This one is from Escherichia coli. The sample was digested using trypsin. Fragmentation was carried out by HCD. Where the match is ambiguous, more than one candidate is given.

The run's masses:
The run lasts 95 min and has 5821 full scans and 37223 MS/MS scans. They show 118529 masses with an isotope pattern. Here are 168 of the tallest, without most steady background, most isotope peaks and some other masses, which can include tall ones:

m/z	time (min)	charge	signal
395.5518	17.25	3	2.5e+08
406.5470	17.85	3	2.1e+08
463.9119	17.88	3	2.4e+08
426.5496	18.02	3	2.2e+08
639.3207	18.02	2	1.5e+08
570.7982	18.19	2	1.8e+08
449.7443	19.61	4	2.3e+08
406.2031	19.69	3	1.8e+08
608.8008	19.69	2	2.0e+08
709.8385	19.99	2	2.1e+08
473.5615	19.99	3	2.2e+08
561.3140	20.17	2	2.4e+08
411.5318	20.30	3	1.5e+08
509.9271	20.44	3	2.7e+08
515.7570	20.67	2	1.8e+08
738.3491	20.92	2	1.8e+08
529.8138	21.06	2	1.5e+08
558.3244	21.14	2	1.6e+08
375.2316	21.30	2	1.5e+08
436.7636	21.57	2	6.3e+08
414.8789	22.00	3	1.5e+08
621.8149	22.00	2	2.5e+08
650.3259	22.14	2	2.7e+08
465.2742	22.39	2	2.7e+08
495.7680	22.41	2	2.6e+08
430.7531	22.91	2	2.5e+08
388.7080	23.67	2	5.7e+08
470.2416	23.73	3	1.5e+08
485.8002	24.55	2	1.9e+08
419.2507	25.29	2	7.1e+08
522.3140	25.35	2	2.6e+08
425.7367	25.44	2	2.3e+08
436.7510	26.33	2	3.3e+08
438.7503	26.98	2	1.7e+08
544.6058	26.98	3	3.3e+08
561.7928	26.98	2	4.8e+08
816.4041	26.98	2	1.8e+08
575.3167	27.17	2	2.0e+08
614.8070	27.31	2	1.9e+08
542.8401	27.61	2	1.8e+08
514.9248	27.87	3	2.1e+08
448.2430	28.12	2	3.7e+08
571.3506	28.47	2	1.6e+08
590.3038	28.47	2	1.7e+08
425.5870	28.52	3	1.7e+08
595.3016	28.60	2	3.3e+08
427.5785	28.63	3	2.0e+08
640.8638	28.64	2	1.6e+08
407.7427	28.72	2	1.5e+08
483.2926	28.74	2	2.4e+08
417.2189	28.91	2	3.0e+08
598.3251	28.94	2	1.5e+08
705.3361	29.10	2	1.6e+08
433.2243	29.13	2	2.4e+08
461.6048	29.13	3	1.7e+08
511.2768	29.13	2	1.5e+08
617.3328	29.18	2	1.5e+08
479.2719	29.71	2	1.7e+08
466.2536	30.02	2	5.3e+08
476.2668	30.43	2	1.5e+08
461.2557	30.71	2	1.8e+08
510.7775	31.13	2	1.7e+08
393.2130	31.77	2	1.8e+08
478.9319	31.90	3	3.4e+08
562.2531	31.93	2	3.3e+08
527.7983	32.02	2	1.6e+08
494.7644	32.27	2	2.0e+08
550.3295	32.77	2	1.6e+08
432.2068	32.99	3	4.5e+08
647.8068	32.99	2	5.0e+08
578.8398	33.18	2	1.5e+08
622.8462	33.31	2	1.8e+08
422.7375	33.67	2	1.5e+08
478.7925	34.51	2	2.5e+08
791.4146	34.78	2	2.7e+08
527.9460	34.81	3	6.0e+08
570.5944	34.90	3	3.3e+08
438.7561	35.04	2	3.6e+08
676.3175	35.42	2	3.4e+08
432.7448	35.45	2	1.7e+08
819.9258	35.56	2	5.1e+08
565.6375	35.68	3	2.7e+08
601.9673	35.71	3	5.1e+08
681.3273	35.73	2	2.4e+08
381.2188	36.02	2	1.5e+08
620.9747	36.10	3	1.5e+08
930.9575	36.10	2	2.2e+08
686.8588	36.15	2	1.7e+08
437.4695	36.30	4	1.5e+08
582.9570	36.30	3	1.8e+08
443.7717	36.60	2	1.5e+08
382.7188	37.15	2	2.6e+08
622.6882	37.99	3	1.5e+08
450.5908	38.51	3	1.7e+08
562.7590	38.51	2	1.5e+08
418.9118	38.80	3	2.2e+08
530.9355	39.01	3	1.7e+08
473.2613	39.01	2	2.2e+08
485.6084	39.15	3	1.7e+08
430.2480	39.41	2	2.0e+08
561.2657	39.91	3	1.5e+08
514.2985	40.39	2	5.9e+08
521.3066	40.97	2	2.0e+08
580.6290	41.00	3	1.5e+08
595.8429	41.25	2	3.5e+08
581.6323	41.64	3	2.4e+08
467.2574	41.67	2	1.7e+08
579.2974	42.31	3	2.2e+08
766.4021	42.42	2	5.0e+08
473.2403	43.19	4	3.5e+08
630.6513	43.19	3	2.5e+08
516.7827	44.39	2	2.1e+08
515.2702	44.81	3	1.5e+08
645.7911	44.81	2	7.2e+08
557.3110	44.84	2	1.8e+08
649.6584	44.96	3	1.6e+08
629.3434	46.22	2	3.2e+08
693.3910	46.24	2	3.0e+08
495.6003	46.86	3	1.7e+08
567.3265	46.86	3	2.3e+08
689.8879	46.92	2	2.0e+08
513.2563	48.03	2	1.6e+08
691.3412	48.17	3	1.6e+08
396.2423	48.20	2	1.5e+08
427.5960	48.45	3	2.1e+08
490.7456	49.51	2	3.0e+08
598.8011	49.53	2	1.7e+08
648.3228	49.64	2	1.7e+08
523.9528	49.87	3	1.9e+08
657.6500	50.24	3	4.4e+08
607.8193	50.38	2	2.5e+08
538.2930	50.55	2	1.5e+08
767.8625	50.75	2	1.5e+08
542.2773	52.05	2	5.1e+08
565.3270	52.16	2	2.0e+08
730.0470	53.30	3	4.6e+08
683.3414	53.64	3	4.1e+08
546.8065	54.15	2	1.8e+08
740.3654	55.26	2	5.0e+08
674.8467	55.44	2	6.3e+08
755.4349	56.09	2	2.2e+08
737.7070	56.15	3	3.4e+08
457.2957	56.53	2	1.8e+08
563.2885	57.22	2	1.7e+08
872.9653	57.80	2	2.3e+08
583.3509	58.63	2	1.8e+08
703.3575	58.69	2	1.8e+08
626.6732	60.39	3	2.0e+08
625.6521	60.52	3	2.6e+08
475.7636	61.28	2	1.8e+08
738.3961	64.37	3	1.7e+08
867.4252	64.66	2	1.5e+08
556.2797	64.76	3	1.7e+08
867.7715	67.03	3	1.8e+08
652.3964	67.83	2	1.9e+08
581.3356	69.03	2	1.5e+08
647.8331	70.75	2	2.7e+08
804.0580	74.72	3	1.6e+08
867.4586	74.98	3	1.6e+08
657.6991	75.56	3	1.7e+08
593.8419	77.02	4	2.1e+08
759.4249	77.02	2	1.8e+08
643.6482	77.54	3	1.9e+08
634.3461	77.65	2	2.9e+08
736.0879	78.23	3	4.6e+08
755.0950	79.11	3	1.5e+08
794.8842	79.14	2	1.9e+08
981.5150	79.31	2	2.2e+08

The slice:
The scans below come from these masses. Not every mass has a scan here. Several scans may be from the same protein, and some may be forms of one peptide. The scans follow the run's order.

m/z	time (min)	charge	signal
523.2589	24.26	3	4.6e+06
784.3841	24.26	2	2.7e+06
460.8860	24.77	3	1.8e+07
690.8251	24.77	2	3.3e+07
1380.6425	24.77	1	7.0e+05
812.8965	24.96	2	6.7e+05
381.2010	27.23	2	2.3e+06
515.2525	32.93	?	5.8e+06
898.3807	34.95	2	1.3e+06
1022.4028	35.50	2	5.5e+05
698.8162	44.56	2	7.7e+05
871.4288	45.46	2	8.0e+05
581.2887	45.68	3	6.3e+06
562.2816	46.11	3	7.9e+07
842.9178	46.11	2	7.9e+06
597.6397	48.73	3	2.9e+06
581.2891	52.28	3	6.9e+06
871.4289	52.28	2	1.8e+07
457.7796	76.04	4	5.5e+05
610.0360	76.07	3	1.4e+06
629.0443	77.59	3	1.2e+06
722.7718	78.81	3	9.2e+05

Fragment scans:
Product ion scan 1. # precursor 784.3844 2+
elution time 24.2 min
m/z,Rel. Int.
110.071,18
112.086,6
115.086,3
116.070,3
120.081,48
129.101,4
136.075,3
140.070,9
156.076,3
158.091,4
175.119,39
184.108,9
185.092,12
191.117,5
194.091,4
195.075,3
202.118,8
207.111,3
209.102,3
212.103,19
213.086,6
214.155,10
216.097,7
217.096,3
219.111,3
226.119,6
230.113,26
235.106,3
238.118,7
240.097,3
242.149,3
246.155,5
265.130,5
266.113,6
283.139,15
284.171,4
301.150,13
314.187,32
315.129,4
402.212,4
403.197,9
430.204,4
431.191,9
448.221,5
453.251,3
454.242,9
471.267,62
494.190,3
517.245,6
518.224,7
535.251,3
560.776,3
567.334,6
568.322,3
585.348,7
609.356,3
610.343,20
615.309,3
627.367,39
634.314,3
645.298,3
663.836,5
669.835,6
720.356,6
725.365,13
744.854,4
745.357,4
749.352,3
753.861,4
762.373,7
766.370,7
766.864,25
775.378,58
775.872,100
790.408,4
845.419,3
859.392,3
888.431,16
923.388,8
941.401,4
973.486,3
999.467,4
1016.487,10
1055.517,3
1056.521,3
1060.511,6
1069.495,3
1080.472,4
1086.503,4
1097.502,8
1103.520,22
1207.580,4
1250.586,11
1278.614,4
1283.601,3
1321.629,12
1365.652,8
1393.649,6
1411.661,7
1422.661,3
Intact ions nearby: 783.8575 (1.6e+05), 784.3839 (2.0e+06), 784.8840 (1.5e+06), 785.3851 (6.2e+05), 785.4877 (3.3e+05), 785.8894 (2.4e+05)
Assignment: QTAFSQYDRPQAR
Confidence in the match: 99%
Fragment ions: {"y1": 175.12, "y2": 246.16, "y4": 471.27, "y5": 627.37, "y9 2+": 560.78, "y10 2+": 634.31, "y11 2+": 669.84, "y12 2+": 720.36, "b2": 230.11, "b3": 301.15, "b4": 448.22, "b5": 535.25, "b8": 941.40, "b9": 1097.50, "b12": 1393.65, "y1-NH3": 158.09, "y4-NH3": 454.24, "y5-NH3": 610.34, "y6-NH3": 725.37, "y7-NH3": 888.43, "y8-NH3": 1016.49, "y9-NH3": 1103.52, "y10-NH3": 1250.59, "y11-NH3": 1321.63, "y12-NH3": 1422.66, "b2-H2O": 212.10, "b2-NH3": 213.09, "b3-H2O": 283.14, "b4-H2O": 430.20, "b4-NH3": 431.19, "b5-H2O": 517.25, "b5-NH3": 518.22, "b6-H2O": 645.30, "b8-H2O": 923.39, "b9-NH3": 1080.47, "a2": 202.12, "a12": 1365.65, "parent-H2O 2+": 775.38, "parent-NH3 2+": 775.87, "AF-CO internal": 191.12, "FS-CO internal": 207.11, "SQ internal": 216.10, "FS-H2O internal": 217.10, "AF internal": 219.11, "PQ internal": 226.12, "FS internal": 235.11, "SQYD internal": 494.19, "immonium R-NH3": 112.09, "immonium F": 120.08, "immonium Y": 136.08}

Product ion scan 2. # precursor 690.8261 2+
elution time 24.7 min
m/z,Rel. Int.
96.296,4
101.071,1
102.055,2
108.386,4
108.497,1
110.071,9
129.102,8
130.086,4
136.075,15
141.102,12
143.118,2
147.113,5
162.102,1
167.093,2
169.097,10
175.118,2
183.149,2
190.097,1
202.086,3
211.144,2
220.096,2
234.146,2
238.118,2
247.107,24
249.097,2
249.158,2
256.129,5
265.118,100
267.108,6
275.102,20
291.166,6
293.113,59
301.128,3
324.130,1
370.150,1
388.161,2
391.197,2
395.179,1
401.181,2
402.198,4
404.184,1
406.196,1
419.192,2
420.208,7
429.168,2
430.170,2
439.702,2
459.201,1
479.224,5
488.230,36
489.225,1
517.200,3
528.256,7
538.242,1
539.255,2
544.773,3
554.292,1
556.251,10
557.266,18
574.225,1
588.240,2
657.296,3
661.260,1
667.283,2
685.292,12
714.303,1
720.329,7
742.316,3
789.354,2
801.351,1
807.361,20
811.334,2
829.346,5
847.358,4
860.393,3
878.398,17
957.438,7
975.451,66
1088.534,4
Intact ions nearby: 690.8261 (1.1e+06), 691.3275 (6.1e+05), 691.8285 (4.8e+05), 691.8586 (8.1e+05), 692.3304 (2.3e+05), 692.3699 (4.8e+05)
Assignment: EYLPASYHEGSK
Confidence in the match: 99%
Fragment ions: {"y1": 147.11, "y2": 234.15, "y3": 291.17, "y4": 420.21, "y5": 557.27, "y6": 720.33, "y7": 807.36, "y7 2+": 404.18, "y8": 878.40, "y8 2+": 439.70, "y9": 975.45, "y9 2+": 488.23, "y10": 1088.53, "y10 2+": 544.77, "b2": 293.11, "b3": 406.20, "y1-H2O": 129.10, "y1-NH3": 130.09, "y4-H2O": 402.20, "y5-H2O": 539.26, "y7-H2O": 789.35, "y7-H2O 2+": 395.18, "y8-H2O": 860.39, "y9-H2O": 957.44, "y9-H2O 2+": 479.22, "b2-H2O": 275.10, "a1": 102.06, "a2": 265.12, "PA-CO internal": 141.10, "PA internal": 169.10, "LP-CO internal": 183.15, "LP internal": 211.14, "PAS-H2O internal": 238.12, "HE-H2O internal": 249.10, "PAS internal": 256.13, "HE internal": 267.11, "YH internal": 301.13, "HEG internal": 324.13, "SYH-H2O internal": 370.15, "SYH internal": 388.16, "PASY internal": 419.19, "YHE internal": 430.17, "ASYH internal": 459.20, "SYHE internal": 517.20, "PASYH internal": 556.25, "PASYHE internal": 685.29, "immonium H": 110.07, "immonium Y": 136.08}

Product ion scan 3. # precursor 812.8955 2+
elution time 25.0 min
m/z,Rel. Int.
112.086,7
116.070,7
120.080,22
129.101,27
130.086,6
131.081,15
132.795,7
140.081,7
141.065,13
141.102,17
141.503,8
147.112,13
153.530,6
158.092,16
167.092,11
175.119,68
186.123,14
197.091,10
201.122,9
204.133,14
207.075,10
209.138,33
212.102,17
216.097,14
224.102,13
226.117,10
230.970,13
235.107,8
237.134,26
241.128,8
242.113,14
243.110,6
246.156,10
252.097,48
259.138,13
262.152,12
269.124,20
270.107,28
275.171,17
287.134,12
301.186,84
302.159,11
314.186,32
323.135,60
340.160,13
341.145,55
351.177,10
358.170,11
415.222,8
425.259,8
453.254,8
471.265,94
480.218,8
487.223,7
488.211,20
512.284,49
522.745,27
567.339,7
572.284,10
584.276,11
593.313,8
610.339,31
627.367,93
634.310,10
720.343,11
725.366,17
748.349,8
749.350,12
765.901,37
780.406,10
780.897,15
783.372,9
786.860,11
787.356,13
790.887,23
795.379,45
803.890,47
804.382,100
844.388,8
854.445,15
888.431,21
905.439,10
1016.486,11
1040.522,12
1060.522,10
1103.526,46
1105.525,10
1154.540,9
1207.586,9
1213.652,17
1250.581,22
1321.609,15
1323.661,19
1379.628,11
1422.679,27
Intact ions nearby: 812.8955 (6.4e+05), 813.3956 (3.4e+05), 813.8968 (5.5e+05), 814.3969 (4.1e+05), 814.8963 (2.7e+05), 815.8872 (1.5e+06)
Compared with scan 1, this peptide measures about 57.02 Da heavier. The peaks in common include scan 1's y1, y2, y4, y5 and y10 2+. Moved by the same mass: scan 1's b2 to 287.13, b3 to 358.17.
Assignment: [+57.0215]-QTAFSQYDRPQAR
Confidence in the match: 70%
Fragment ions: {"y1": 175.12, "y2": 246.16, "y4": 471.27, "y5": 627.37, "y10 2+": 634.31, "b2": 287.13, "b3": 358.17, "b11": 1379.63, "y4-H2O": 453.25, "y5-NH3": 610.34, "y6-NH3": 725.37, "y7-NH3": 888.43, "y8-NH3": 1016.49, "y9-NH3": 1103.53, "y10-NH3": 1250.58, "y12-NH3": 1422.68, "b2-H2O": 269.12, "b2-NH3": 270.11, "b3-H2O": 340.16, "b3-NH3": 341.15, "b4-H2O": 487.22, "b4-NH3": 488.21, "a1": 158.09, "a2": 259.14, "parent-H2O 2+": 803.89, "parent-NH3 2+": 804.38, "SQ internal": 216.10, "PQ internal": 226.12, "FS internal": 235.11, "immonium R-NH3": 112.09, "immonium F": 120.08}

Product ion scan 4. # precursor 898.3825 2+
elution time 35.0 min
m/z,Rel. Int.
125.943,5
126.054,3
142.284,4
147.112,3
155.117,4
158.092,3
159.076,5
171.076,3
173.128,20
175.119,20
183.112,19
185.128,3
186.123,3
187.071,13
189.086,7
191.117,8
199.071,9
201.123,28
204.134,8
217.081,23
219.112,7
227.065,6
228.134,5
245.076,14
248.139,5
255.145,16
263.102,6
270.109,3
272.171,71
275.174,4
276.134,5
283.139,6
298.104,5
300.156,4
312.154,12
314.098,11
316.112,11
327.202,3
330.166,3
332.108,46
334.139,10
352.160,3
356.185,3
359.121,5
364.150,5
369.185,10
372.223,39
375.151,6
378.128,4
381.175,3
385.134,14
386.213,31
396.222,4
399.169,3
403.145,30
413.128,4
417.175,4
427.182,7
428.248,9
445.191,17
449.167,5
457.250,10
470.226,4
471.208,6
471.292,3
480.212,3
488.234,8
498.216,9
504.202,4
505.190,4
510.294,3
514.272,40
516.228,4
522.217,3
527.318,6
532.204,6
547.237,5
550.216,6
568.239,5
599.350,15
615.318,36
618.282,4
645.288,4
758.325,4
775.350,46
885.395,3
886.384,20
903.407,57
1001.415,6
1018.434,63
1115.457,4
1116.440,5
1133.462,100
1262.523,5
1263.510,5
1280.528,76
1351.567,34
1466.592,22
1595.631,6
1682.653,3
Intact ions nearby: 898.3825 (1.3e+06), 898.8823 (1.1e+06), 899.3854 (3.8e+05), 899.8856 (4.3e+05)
Assignment: LSEDAFDDQC[+57.0215]TGANPR
Confidence in the match: 99%
Fragment ions: {"y1": 175.12, "y2": 272.17, "y3": 386.21, "y4": 457.25, "y5": 514.27, "y6": 615.32, "y7": 775.35, "y8": 903.41, "y9": 1018.43, "y10": 1133.46, "y11": 1280.53, "y12": 1351.57, "y13": 1466.59, "y14": 1595.63, "y15": 1682.65, "b2": 201.12, "b3": 330.17, "b4": 445.19, "b5": 516.23, "y1-NH3": 158.09, "y2-NH3": 255.15, "y3-NH3": 369.19, "y7-NH3": 758.33, "y8-H2O": 885.40, "y8-NH3": 886.38, "y9-NH3": 1001.42, "y10-H2O": 1115.46, "y10-NH3": 1116.44, "y11-H2O": 1262.52, "y11-NH3": 1263.51, "b2-H2O": 183.11, "b3-H2O": 312.15, "b4-H2O": 427.18, "b5-H2O": 498.22, "b6-H2O": 645.29, "a2": 173.13, "a5": 488.23, "TG internal": 159.08, "DA internal": 187.07, "SE-CO internal": 189.09, "AF-CO internal": 191.12, "SE-H2O internal": 199.07, "SE internal": 217.08, "AF internal": 219.11, "ED-H2O internal": 227.07, "ED internal": 245.08, "FD internal": 263.10, "ANP internal": 283.14, "EDA-H2O internal": 298.10, "SED-H2O internal": 314.10, "EDA internal": 316.11, "SED internal": 332.11, "DAF internal": 334.14, "DDQ internal": 359.12, "FDD internal": 378.13, "SEDA internal": 403.15, "DAFD internal": 449.17}

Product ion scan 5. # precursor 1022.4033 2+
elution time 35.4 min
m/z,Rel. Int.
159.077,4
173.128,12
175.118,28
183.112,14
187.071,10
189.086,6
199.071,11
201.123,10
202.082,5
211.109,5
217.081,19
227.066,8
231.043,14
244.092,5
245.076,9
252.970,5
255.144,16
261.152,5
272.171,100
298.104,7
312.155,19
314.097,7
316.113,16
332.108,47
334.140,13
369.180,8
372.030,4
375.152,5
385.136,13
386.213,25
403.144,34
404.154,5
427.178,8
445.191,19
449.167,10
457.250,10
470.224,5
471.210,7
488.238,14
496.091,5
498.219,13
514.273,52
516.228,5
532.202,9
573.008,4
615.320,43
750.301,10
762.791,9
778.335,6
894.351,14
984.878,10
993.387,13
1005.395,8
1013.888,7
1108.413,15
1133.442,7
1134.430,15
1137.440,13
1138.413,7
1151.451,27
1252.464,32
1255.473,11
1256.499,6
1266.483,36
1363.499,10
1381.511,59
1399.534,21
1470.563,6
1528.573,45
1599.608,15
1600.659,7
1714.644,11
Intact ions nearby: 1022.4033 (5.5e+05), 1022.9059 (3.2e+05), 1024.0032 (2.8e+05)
Relative to scan 4, this peptide measures about 248.04 Da heavier. Shared peaks include scan 4's b4, b5, y1, y2, y3, y4, y5 and y6. Moved by the same mass: that scan's y8 to 1151.45, y9 to 1266.48, y10 to 1381.51, y11 to 1528.57, y12 to 1599.61.
Assignment: LSEDAFDDQC[+305.0682]TGANPR
Confidence in the match: 90%
Fragment ions: {"y1": 175.12, "y2": 272.17, "y3": 386.21, "y4": 457.25, "y5": 514.27, "y6": 615.32, "y8": 1151.45, "y9": 1266.48, "y10": 1381.51, "y11": 1528.57, "y12": 1599.61, "y13": 1714.64, "b2": 201.12, "b4": 445.19, "b5": 516.23, "y2-NH3": 255.14, "y7-H2O": 1005.40, "y8-H2O": 1133.44, "y8-NH3": 1134.43, "y10-H2O": 1363.50, "b2-H2O": 183.11, "b3-H2O": 312.16, "b4-H2O": 427.18, "b5-H2O": 498.22, "a2": 173.13, "parent-NH3 2+": 1013.89, "TG internal": 159.08, "DA internal": 187.07, "SE-CO internal": 189.09, "SE-H2O internal": 199.07, "SE internal": 217.08, "ED-H2O internal": 227.07, "DQ internal": 244.09, "ED internal": 245.08, "EDA-H2O internal": 298.10, "SED-H2O internal": 314.10, "EDA internal": 316.11, "SED internal": 332.11, "DAF internal": 334.14, "SEDA internal": 403.14, "DAFD internal": 449.17}

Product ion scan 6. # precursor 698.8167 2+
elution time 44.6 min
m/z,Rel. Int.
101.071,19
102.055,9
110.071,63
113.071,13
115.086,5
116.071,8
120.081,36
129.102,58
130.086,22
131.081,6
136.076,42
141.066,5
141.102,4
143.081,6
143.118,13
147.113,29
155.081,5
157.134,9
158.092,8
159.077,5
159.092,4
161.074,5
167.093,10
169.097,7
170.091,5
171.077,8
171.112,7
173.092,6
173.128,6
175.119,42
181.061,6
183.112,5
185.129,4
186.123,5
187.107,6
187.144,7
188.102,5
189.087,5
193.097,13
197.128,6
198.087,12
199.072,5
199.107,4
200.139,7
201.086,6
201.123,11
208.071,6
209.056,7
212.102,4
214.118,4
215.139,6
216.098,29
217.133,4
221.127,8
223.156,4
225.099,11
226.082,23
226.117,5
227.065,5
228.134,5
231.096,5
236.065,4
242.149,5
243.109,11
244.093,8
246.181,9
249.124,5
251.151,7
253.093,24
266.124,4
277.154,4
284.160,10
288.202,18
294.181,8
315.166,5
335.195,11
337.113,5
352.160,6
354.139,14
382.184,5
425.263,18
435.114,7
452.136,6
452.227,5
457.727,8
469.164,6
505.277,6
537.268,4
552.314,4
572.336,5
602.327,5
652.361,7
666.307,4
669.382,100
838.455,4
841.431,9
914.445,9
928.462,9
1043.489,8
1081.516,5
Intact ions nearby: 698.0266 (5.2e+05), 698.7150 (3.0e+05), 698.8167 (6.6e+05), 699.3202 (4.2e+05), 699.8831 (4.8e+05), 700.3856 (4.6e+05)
Assignment: [-17.0265]-QNQDSGDPFHIR
Confidence in the match: 99%
Fragment ions: {"y1": 175.12, "y2": 288.20, "y3": 425.26, "y5": 669.38, "y7": 841.43, "y8": 928.46, "y9": 1043.49, "b2": 226.08, "b3": 354.14, "b4": 469.16, "y1-NH3": 158.09, "y5-NH3": 652.36, "b2-H2O": 208.07, "b2-NH3": 209.06, "b3-NH3": 337.11, "b4-NH3": 452.14, "a2": 198.09, "immonium Q": 101.07, "immonium H": 110.07, "immonium F": 120.08}

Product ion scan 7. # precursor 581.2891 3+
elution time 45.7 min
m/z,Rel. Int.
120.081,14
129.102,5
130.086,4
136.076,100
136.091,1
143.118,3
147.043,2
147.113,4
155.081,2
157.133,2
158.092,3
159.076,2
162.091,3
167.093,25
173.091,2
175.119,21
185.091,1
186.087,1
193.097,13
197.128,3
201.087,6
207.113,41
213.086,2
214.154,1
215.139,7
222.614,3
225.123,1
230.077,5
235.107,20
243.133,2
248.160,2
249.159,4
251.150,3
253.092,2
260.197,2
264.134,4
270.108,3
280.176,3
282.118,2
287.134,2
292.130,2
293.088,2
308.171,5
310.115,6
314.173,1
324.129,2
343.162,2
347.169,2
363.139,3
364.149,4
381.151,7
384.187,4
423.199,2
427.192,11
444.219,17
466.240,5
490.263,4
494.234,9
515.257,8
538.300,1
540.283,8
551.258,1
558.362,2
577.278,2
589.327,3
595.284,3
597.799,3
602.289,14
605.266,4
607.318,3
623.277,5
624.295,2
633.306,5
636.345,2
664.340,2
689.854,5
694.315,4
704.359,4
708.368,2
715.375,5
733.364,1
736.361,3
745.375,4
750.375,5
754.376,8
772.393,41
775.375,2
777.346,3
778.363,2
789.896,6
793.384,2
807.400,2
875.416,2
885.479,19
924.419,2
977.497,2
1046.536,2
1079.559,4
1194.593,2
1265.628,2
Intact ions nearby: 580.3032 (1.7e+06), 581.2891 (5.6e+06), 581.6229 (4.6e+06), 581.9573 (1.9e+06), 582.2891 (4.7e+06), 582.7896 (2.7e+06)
Assignment: YAEIADH[+57.0215]LGLSAPGDR
Confidence in the match: 90%
Fragment ions: {"y1": 175.12, "y3": 347.17, "y4": 444.22, "y4 2+": 222.61, "y5": 515.26, "y6": 602.29, "y7": 715.38, "y8": 772.39, "y9": 885.48, "y10": 1079.56, "y10 2+": 540.28, "y11": 1194.59, "y11 2+": 597.80, "y12": 1265.63, "y13 2+": 689.85, "y14 2+": 754.38, "y15 2+": 789.90, "b2": 235.11, "b3": 364.15, "y1-NH3": 158.09, "y4-NH3": 427.19, "y14-H2O 2+": 745.38, "b15-H2O 2+": 775.38, "a2": 207.11, "PG internal": 155.08, "SA internal": 159.08, "AE-CO internal": 173.09, "AE internal": 201.09, "EI-CO internal": 215.14, "EI-H2O internal": 225.12, "EI internal": 243.13, "PGD internal": 270.11, "H[+57.0215]L-CO internal": 280.18, "DH[+57.0215]-CO internal": 282.12, "H[+57.0215]L internal": 308.17, "DH[+57.0215] internal": 310.12, "AEI internal": 314.17, "ADH[+57.0215] internal": 381.15, "DH[+57.0215]L internal": 423.20, "IADH[+57.0215] internal": 494.23, "immonium Y": 136.08}

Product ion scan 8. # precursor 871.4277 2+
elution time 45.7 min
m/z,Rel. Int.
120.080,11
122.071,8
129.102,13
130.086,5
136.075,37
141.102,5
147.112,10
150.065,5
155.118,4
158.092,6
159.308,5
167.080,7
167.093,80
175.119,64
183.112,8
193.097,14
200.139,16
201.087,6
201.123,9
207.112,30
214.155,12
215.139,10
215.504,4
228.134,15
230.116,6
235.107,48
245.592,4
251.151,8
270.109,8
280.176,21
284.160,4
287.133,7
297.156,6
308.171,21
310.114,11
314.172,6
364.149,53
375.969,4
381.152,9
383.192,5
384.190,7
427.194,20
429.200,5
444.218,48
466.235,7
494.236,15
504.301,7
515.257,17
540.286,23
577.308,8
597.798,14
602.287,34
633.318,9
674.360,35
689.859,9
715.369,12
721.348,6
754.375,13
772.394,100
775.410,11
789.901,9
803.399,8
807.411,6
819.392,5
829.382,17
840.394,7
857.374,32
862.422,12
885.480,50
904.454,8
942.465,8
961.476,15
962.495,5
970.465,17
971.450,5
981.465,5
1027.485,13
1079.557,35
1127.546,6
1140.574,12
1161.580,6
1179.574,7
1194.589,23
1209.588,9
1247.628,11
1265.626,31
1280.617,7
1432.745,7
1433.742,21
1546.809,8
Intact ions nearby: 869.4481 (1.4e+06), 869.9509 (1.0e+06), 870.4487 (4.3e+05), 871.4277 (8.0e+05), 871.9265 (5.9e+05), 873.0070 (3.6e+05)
Same neutral mass as scan 7, at another charge and at about the same time. The peaks in common include scan 7's y10, y10 2+, y11, y11 2+, y12, y13 2+, y14 2+ and y15 2+.
Assignment: YAEIADH[+57.0215]LGLSAPGDR
Confidence in the match: 75%
Fragment ions: {"y1": 175.12, "y4": 444.22, "y5": 515.26, "y6": 602.29, "y7": 715.37, "y8": 772.39, "y9": 885.48, "y10": 1079.56, "y10 2+": 540.29, "y11": 1194.59, "y11 2+": 597.80, "y12": 1265.63, "y12 2+": 633.32, "y13 2+": 689.86, "y14 2+": 754.38, "y15 2+": 789.90, "b2": 235.11, "b3": 364.15, "b7": 857.37, "b8": 970.47, "b9": 1027.49, "b10": 1140.57, "y1-NH3": 158.09, "y4-NH3": 427.19, "y12-H2O": 1247.63, "b11-H2O": 1209.59, "b12-H2O": 1280.62, "a2": 207.11, "a7": 829.38, "a8": 942.47, "parent-H2O 2+": 862.42, "LS-H2O internal": 183.11, "AE internal": 201.09, "LS internal": 201.12, "PGD internal": 270.11, "H[+57.0215]L-CO internal": 280.18, "H[+57.0215]L internal": 308.17, "DH[+57.0215] internal": 310.11, "AEI internal": 314.17, "ADH[+57.0215] internal": 381.15, "EIAD internal": 429.20, "IADH[+57.0215] internal": 494.24, "immonium Y": 136.08}

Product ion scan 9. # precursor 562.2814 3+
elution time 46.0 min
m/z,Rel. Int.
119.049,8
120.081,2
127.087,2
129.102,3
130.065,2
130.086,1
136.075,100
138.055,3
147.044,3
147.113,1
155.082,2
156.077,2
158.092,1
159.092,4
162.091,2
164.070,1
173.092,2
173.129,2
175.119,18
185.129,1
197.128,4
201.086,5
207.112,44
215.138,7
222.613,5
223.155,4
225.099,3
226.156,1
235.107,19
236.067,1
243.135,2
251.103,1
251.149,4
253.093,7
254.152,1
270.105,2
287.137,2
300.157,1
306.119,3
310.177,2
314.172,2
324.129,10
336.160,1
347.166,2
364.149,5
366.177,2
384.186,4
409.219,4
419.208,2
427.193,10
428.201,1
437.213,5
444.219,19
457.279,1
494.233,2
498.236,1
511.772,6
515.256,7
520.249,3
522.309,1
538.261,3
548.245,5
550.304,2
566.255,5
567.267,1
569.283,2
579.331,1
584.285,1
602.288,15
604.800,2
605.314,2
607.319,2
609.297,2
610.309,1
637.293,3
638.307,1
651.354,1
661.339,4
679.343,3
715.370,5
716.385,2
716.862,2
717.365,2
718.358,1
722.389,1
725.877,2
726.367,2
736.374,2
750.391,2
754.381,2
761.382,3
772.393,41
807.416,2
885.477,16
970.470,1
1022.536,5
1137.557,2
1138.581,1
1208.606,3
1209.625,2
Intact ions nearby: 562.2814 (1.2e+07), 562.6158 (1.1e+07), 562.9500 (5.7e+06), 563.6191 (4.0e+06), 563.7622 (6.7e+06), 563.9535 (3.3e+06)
Against scan 7, the neutral mass is about 57.02 Da lighter. Shared peaks include scan 7's y3, y4, y4 2+, y5, y6, y7, y8 and y9. Moved by the same mass, divided by the ion's charge: that scan's y10 to 1022.54, y10 2+ to 511.77, y11 to 1137.56, y11 2+ to 569.28, y12 to 1208.61.
Assignment: YAEIADHLGLSAPGDR
Confidence in the match: 99%
Fragment ions: {"y1": 175.12, "y3": 347.17, "y4": 444.22, "y4 2+": 222.61, "y5": 515.26, "y6": 602.29, "y7": 715.37, "y8": 772.39, "y9": 885.48, "y10": 1022.54, "y10 2+": 511.77, "y11": 1137.56, "y11 2+": 569.28, "y12": 1208.61, "y12 2+": 604.80, "y13 2+": 661.34, "y15 2+": 761.38, "b2": 235.11, "b3": 364.15, "y1-NH3": 158.09, "y4-NH3": 427.19, "y8-H2O": 754.38, "y14-H2O 2+": 716.86, "a2": 207.11, "PG-CO internal": 127.09, "PG internal": 155.08, "AE-CO internal": 173.09, "IA internal": 185.13, "AE internal": 201.09, "EI-CO internal": 215.14, "HL-CO internal": 223.16, "DH-CO internal": 225.10, "EI internal": 243.14, "HL internal": 251.15, "DH internal": 253.09, "PGD internal": 270.11, "IAD internal": 300.16, "AEI internal": 314.17, "ADH internal": 324.13, "DHL internal": 366.18, "IADH internal": 437.21, "immonium Y": 136.08, "y14-H2O 2+ M+1": 717.37}

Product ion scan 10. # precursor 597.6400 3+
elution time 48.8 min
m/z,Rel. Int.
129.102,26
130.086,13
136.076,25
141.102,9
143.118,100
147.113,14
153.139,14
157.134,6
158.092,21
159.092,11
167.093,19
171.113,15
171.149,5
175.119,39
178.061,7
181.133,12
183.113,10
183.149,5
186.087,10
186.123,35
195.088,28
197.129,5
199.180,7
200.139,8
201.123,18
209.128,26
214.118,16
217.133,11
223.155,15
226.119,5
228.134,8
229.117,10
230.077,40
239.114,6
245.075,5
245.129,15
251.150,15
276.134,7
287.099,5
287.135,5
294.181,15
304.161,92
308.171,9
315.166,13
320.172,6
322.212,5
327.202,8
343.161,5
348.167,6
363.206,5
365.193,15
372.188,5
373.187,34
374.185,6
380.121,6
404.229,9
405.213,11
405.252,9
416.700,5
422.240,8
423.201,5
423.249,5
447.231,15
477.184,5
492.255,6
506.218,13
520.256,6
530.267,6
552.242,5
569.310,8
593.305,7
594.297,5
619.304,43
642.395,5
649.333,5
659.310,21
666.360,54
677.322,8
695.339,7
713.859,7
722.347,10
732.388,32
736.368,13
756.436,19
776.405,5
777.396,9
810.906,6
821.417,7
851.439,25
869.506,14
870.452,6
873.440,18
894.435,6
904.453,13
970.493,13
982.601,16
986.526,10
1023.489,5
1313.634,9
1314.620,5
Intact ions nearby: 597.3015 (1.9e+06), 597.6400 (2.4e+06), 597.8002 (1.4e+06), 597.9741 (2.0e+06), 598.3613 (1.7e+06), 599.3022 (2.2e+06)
Assignment: [+57.0215]-IGHLDEVTHIISDER
Confidence in the match: 85%
Fragment ions: {"y1": 175.12, "y2": 304.16, "y4": 506.22, "y5": 619.30, "y6": 732.39, "y8": 970.49, "y11": 1313.63, "y12 2+": 713.86, "y14 2+": 810.91, "b1": 171.11, "b2": 228.13, "b3": 365.19, "b5": 593.31, "b6": 722.35, "b7": 821.42, "b9 2+": 530.27, "y1-NH3": 158.09, "y2-NH3": 287.14, "y7-H2O": 851.44, "b8-H2O": 904.45, "a1": 143.12, "a2": 200.14, "GHL internal": 308.17, "GHLD internal": 423.20}

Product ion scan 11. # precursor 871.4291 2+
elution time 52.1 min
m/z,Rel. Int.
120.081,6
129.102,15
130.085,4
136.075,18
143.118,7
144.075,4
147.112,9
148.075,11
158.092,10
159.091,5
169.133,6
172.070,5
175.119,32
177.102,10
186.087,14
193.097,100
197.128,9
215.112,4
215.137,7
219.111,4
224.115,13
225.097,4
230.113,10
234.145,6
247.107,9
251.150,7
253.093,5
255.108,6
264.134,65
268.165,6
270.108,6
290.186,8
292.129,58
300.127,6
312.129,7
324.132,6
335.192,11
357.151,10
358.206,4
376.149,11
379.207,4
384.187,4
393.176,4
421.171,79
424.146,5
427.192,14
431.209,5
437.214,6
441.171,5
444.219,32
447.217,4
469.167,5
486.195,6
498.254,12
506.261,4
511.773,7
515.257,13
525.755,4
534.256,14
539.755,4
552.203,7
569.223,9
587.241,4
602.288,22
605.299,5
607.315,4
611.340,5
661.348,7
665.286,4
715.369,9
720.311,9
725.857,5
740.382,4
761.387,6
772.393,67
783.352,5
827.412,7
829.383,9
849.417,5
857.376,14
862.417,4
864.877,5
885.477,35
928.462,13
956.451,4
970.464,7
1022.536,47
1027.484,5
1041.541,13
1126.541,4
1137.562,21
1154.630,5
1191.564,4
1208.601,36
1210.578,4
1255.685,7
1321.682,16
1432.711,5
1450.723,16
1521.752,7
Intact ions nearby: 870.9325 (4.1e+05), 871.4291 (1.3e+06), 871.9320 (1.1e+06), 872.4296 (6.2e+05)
Same neutral mass as scan 7, at another charge, but 6 min later. A modification may sit on another residue here, which would move the fragments between the two sites. Shared peaks include scan 7's y1, y4, y5, y6, y7, y8 and y9.
Assignment: [+57.0215]-YAEIADHLGLSAPGDR
Confidence in the match: 85%
Fragment ions: {"y1": 175.12, "y4": 444.22, "y5": 515.26, "y6": 602.29, "y7": 715.37, "y8": 772.39, "y9": 885.48, "y10": 1022.54, "y10 2+": 511.77, "y11": 1137.56, "y12": 1208.60, "y13": 1321.68, "y13 2+": 661.35, "y14": 1450.72, "y15": 1521.75, "y15 2+": 761.39, "b2": 292.13, "b3": 421.17, "b4": 534.26, "b7": 857.38, "b8": 970.46, "b9": 1027.48, "y1-NH3": 158.09, "y4-NH3": 427.19, "y12-NH3": 1191.56, "y14-H2O": 1432.71, "a1": 193.10, "a2": 264.13, "a3": 393.18, "a4": 506.26, "a7": 829.38, "parent-H2O 2+": 862.42, "DH-CO internal": 225.10, "HL internal": 251.15, "DH internal": 253.09, "PGD internal": 270.11, "ADH internal": 324.13, "IADH internal": 437.21, "immonium Y": 136.08}

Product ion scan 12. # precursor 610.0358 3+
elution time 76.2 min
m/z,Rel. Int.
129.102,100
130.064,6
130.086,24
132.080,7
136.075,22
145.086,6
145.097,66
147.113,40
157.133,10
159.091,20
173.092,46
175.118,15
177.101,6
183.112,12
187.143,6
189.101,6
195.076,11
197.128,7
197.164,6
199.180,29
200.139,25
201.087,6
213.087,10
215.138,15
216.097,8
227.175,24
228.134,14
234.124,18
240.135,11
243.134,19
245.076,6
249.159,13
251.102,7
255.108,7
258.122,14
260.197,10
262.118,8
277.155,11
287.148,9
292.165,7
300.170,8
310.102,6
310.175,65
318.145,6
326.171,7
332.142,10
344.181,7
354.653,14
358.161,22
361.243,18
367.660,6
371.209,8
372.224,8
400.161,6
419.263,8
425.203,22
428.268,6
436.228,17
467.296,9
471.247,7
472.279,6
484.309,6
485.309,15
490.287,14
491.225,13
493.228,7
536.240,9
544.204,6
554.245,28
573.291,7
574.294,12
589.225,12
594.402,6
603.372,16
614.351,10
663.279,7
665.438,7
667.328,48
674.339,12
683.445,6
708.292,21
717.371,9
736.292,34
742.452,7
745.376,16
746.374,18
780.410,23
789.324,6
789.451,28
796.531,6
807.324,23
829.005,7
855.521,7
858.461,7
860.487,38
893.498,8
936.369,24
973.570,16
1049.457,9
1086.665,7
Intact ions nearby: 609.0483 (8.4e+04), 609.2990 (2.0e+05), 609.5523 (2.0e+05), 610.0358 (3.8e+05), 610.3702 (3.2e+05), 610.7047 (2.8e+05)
Assignment: TAAKIEKLLAWLETLK
Confidence in the match: 99%
Fragment ions: {"y1": 147.11, "y2": 260.20, "y3": 361.24, "y4": 490.29, "y5": 603.37, "y6": 789.45, "y7": 860.49, "y8": 973.57, "y9": 1086.67, "b2": 173.09, "b4": 372.22, "b5": 485.31, "b6": 614.35, "b7": 742.45, "b8 2+": 428.27, "y1-H2O": 129.10, "y1-NH3": 130.09, "y4-H2O": 472.28, "b5-H2O": 467.30, "b8-H2O 2+": 419.26, "a2": 145.10, "LET-H2O internal": 326.17, "LET internal": 344.18, "LAW internal": 371.21, "immonium W": 159.09}

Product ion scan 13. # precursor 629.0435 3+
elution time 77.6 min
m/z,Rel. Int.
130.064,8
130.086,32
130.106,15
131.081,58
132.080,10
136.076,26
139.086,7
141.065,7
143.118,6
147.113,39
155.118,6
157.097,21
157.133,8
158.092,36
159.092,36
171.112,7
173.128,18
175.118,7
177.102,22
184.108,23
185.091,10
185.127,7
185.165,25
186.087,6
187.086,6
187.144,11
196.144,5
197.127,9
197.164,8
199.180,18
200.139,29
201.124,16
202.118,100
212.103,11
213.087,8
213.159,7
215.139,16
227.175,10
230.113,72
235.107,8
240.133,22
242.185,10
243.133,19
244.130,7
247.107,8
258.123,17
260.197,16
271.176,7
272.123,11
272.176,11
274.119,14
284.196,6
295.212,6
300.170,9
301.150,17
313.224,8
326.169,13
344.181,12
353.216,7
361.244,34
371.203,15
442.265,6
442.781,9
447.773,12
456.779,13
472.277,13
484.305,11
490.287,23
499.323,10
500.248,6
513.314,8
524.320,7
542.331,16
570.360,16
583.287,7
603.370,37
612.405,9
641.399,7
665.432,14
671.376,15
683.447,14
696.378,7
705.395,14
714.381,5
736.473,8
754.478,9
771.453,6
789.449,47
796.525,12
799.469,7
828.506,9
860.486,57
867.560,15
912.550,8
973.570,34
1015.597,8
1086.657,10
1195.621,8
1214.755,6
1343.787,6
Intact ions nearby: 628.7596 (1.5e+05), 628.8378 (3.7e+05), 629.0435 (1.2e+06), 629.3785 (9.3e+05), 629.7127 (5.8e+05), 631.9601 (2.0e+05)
Compared with scan 12, this peptide measures about 57.02 Da heavier. Recurring here: that scan's y2, y3, y4, y5, y6, y7, y8 and y9. Moved by the same mass, divided by the ion's charge: scan 12's b2 to 230.11, b5 to 542.33, b6 to 671.38, b7 to 799.47, b8 2+ to 456.78.
Assignment: [+57.0215]-TAAKIEKLLAWLETLK
Confidence in the match: 70%
Fragment ions: {"y1": 147.11, "y2": 260.20, "y3": 361.24, "y4": 490.29, "y5": 603.37, "y6": 789.45, "y7": 860.49, "y8": 973.57, "y9": 1086.66, "y10": 1214.76, "y11": 1343.79, "y14 2+": 828.51, "b2": 230.11, "b3": 301.15, "b5": 542.33, "b6": 671.38, "b7": 799.47, "b8": 912.55, "b8 2+": 456.78, "y1-NH3": 130.09, "y2-H2O": 242.19, "y4-H2O": 472.28, "b2-H2O": 212.10, "b5-H2O": 524.32, "b8-H2O 2+": 447.77, "a1": 131.08, "a2": 202.12, "LA-CO internal": 157.13, "LA internal": 185.13, "TL-CO internal": 187.14, "TL-H2O internal": 197.13, "LL-CO internal": 199.18, "AK internal": 200.14, "TL internal": 215.14, "LL internal": 227.18, "IE internal": 243.13, "AW internal": 258.12, "AAK internal": 271.18, "WL-CO internal": 272.18, "WL internal": 300.17, "AKI internal": 313.22, "LET-H2O internal": 326.17, "LET internal": 344.18, "AKIE internal": 442.27, "KIEK internal": 499.32, "AWLE internal": 500.25, "immonium W": 159.09}

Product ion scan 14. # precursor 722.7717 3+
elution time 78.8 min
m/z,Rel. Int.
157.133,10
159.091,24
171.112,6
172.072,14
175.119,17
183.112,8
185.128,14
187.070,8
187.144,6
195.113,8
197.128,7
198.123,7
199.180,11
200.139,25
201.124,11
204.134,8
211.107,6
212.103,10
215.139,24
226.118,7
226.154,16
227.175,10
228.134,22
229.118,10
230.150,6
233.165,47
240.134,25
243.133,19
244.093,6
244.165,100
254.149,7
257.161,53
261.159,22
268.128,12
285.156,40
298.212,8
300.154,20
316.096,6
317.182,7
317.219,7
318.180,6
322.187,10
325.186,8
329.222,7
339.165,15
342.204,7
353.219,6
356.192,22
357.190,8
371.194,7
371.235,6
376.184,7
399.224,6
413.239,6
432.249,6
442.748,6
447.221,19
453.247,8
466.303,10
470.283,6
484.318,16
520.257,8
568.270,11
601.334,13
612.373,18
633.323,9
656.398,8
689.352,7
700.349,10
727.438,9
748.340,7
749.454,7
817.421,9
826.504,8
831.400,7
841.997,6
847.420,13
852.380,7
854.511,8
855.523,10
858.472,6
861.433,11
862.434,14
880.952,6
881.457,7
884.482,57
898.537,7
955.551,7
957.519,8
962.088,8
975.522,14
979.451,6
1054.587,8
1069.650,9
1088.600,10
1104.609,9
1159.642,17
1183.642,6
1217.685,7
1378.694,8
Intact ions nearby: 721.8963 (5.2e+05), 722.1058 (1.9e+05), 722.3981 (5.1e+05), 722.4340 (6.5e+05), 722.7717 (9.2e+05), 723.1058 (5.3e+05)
Assignment: IEKLLAWLETLKAELGIPK as its M+1 isotope
Confidence in the match: 99%
Fragment ions: {"y2": 244.17, "y6": 656.40, "y7": 727.44, "y8": 855.52, "y10": 1069.65, "y17 2+": 962.09, "b2": 243.13, "b3": 371.24, "b4": 484.32, "b7": 854.51, "y2-H2O": 226.15, "b3-H2O": 353.22, "b4-H2O": 466.30, "a2": 215.14, "LLA internal": 298.21, "ELG internal": 300.15, "AELG internal": 371.19, "ELGI internal": 413.24, "immonium W": 159.09}

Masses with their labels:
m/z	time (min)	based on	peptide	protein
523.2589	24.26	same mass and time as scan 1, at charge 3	QTAFSQYDRPQAR	adhE
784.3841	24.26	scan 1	QTAFSQYDRPQAR	adhE
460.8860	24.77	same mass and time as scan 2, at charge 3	EYLPASYHEGSK	adhE
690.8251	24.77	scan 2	EYLPASYHEGSK	adhE
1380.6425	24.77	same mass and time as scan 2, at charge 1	EYLPASYHEGSK	adhE
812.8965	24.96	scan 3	[+57.0215]-QTAFSQYDRPQAR (uncertain)	adhE, if the peptide is right
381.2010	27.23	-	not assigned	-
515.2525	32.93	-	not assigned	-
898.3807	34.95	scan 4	LSEDAFDDQC[+57.0215]TGANPR	adhE
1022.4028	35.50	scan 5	LSEDAFDDQC[+305.0682]TGANPR	adhE
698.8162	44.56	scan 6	[-17.0265]-QNQDSGDPFHIR	fucR
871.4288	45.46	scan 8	YAEIADH[+57.0215]LGLSAPGDR (uncertain)	adhE, if the peptide is right
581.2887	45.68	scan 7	YAEIADH[+57.0215]LGLSAPGDR	adhE
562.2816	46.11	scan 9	YAEIADHLGLSAPGDR	adhE
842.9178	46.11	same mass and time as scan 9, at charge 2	YAEIADHLGLSAPGDR	adhE
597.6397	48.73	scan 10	[+57.0215]-IGHLDEVTHIISDER	fucR
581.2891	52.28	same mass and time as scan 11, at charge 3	[+57.0215]-YAEIADHLGLSAPGDR	adhE
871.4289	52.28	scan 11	[+57.0215]-YAEIADHLGLSAPGDR	adhE
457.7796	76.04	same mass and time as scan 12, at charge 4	TAAKIEKLLAWLETLK	adhE
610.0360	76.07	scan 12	TAAKIEKLLAWLETLK	adhE
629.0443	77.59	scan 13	[+57.0215]-TAAKIEKLLAWLETLK (uncertain)	adhE, if the peptide is right
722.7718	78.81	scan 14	IEKLLAWLETLKAELGIPK as its M+1 isotope	adhE

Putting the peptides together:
- Scans 1, 2, 4, 5, 7, 9, 11, 12 and 14: 6 peptides of Bifunctional aldehyde-alcohol dehydrogenase AdhE (adhE, P0A9Q8). These scans cover residues 684-695, 760-772, 775-813 and 832-847 of its 891 residues. Scans 3, 8 and 13 may belong here too.
- Scans 6 and 10: 2 peptides of L-fucose operon activator (fucR, P0ACK8). These scans cover residues 61-72 and 220-234 of its 243 residues.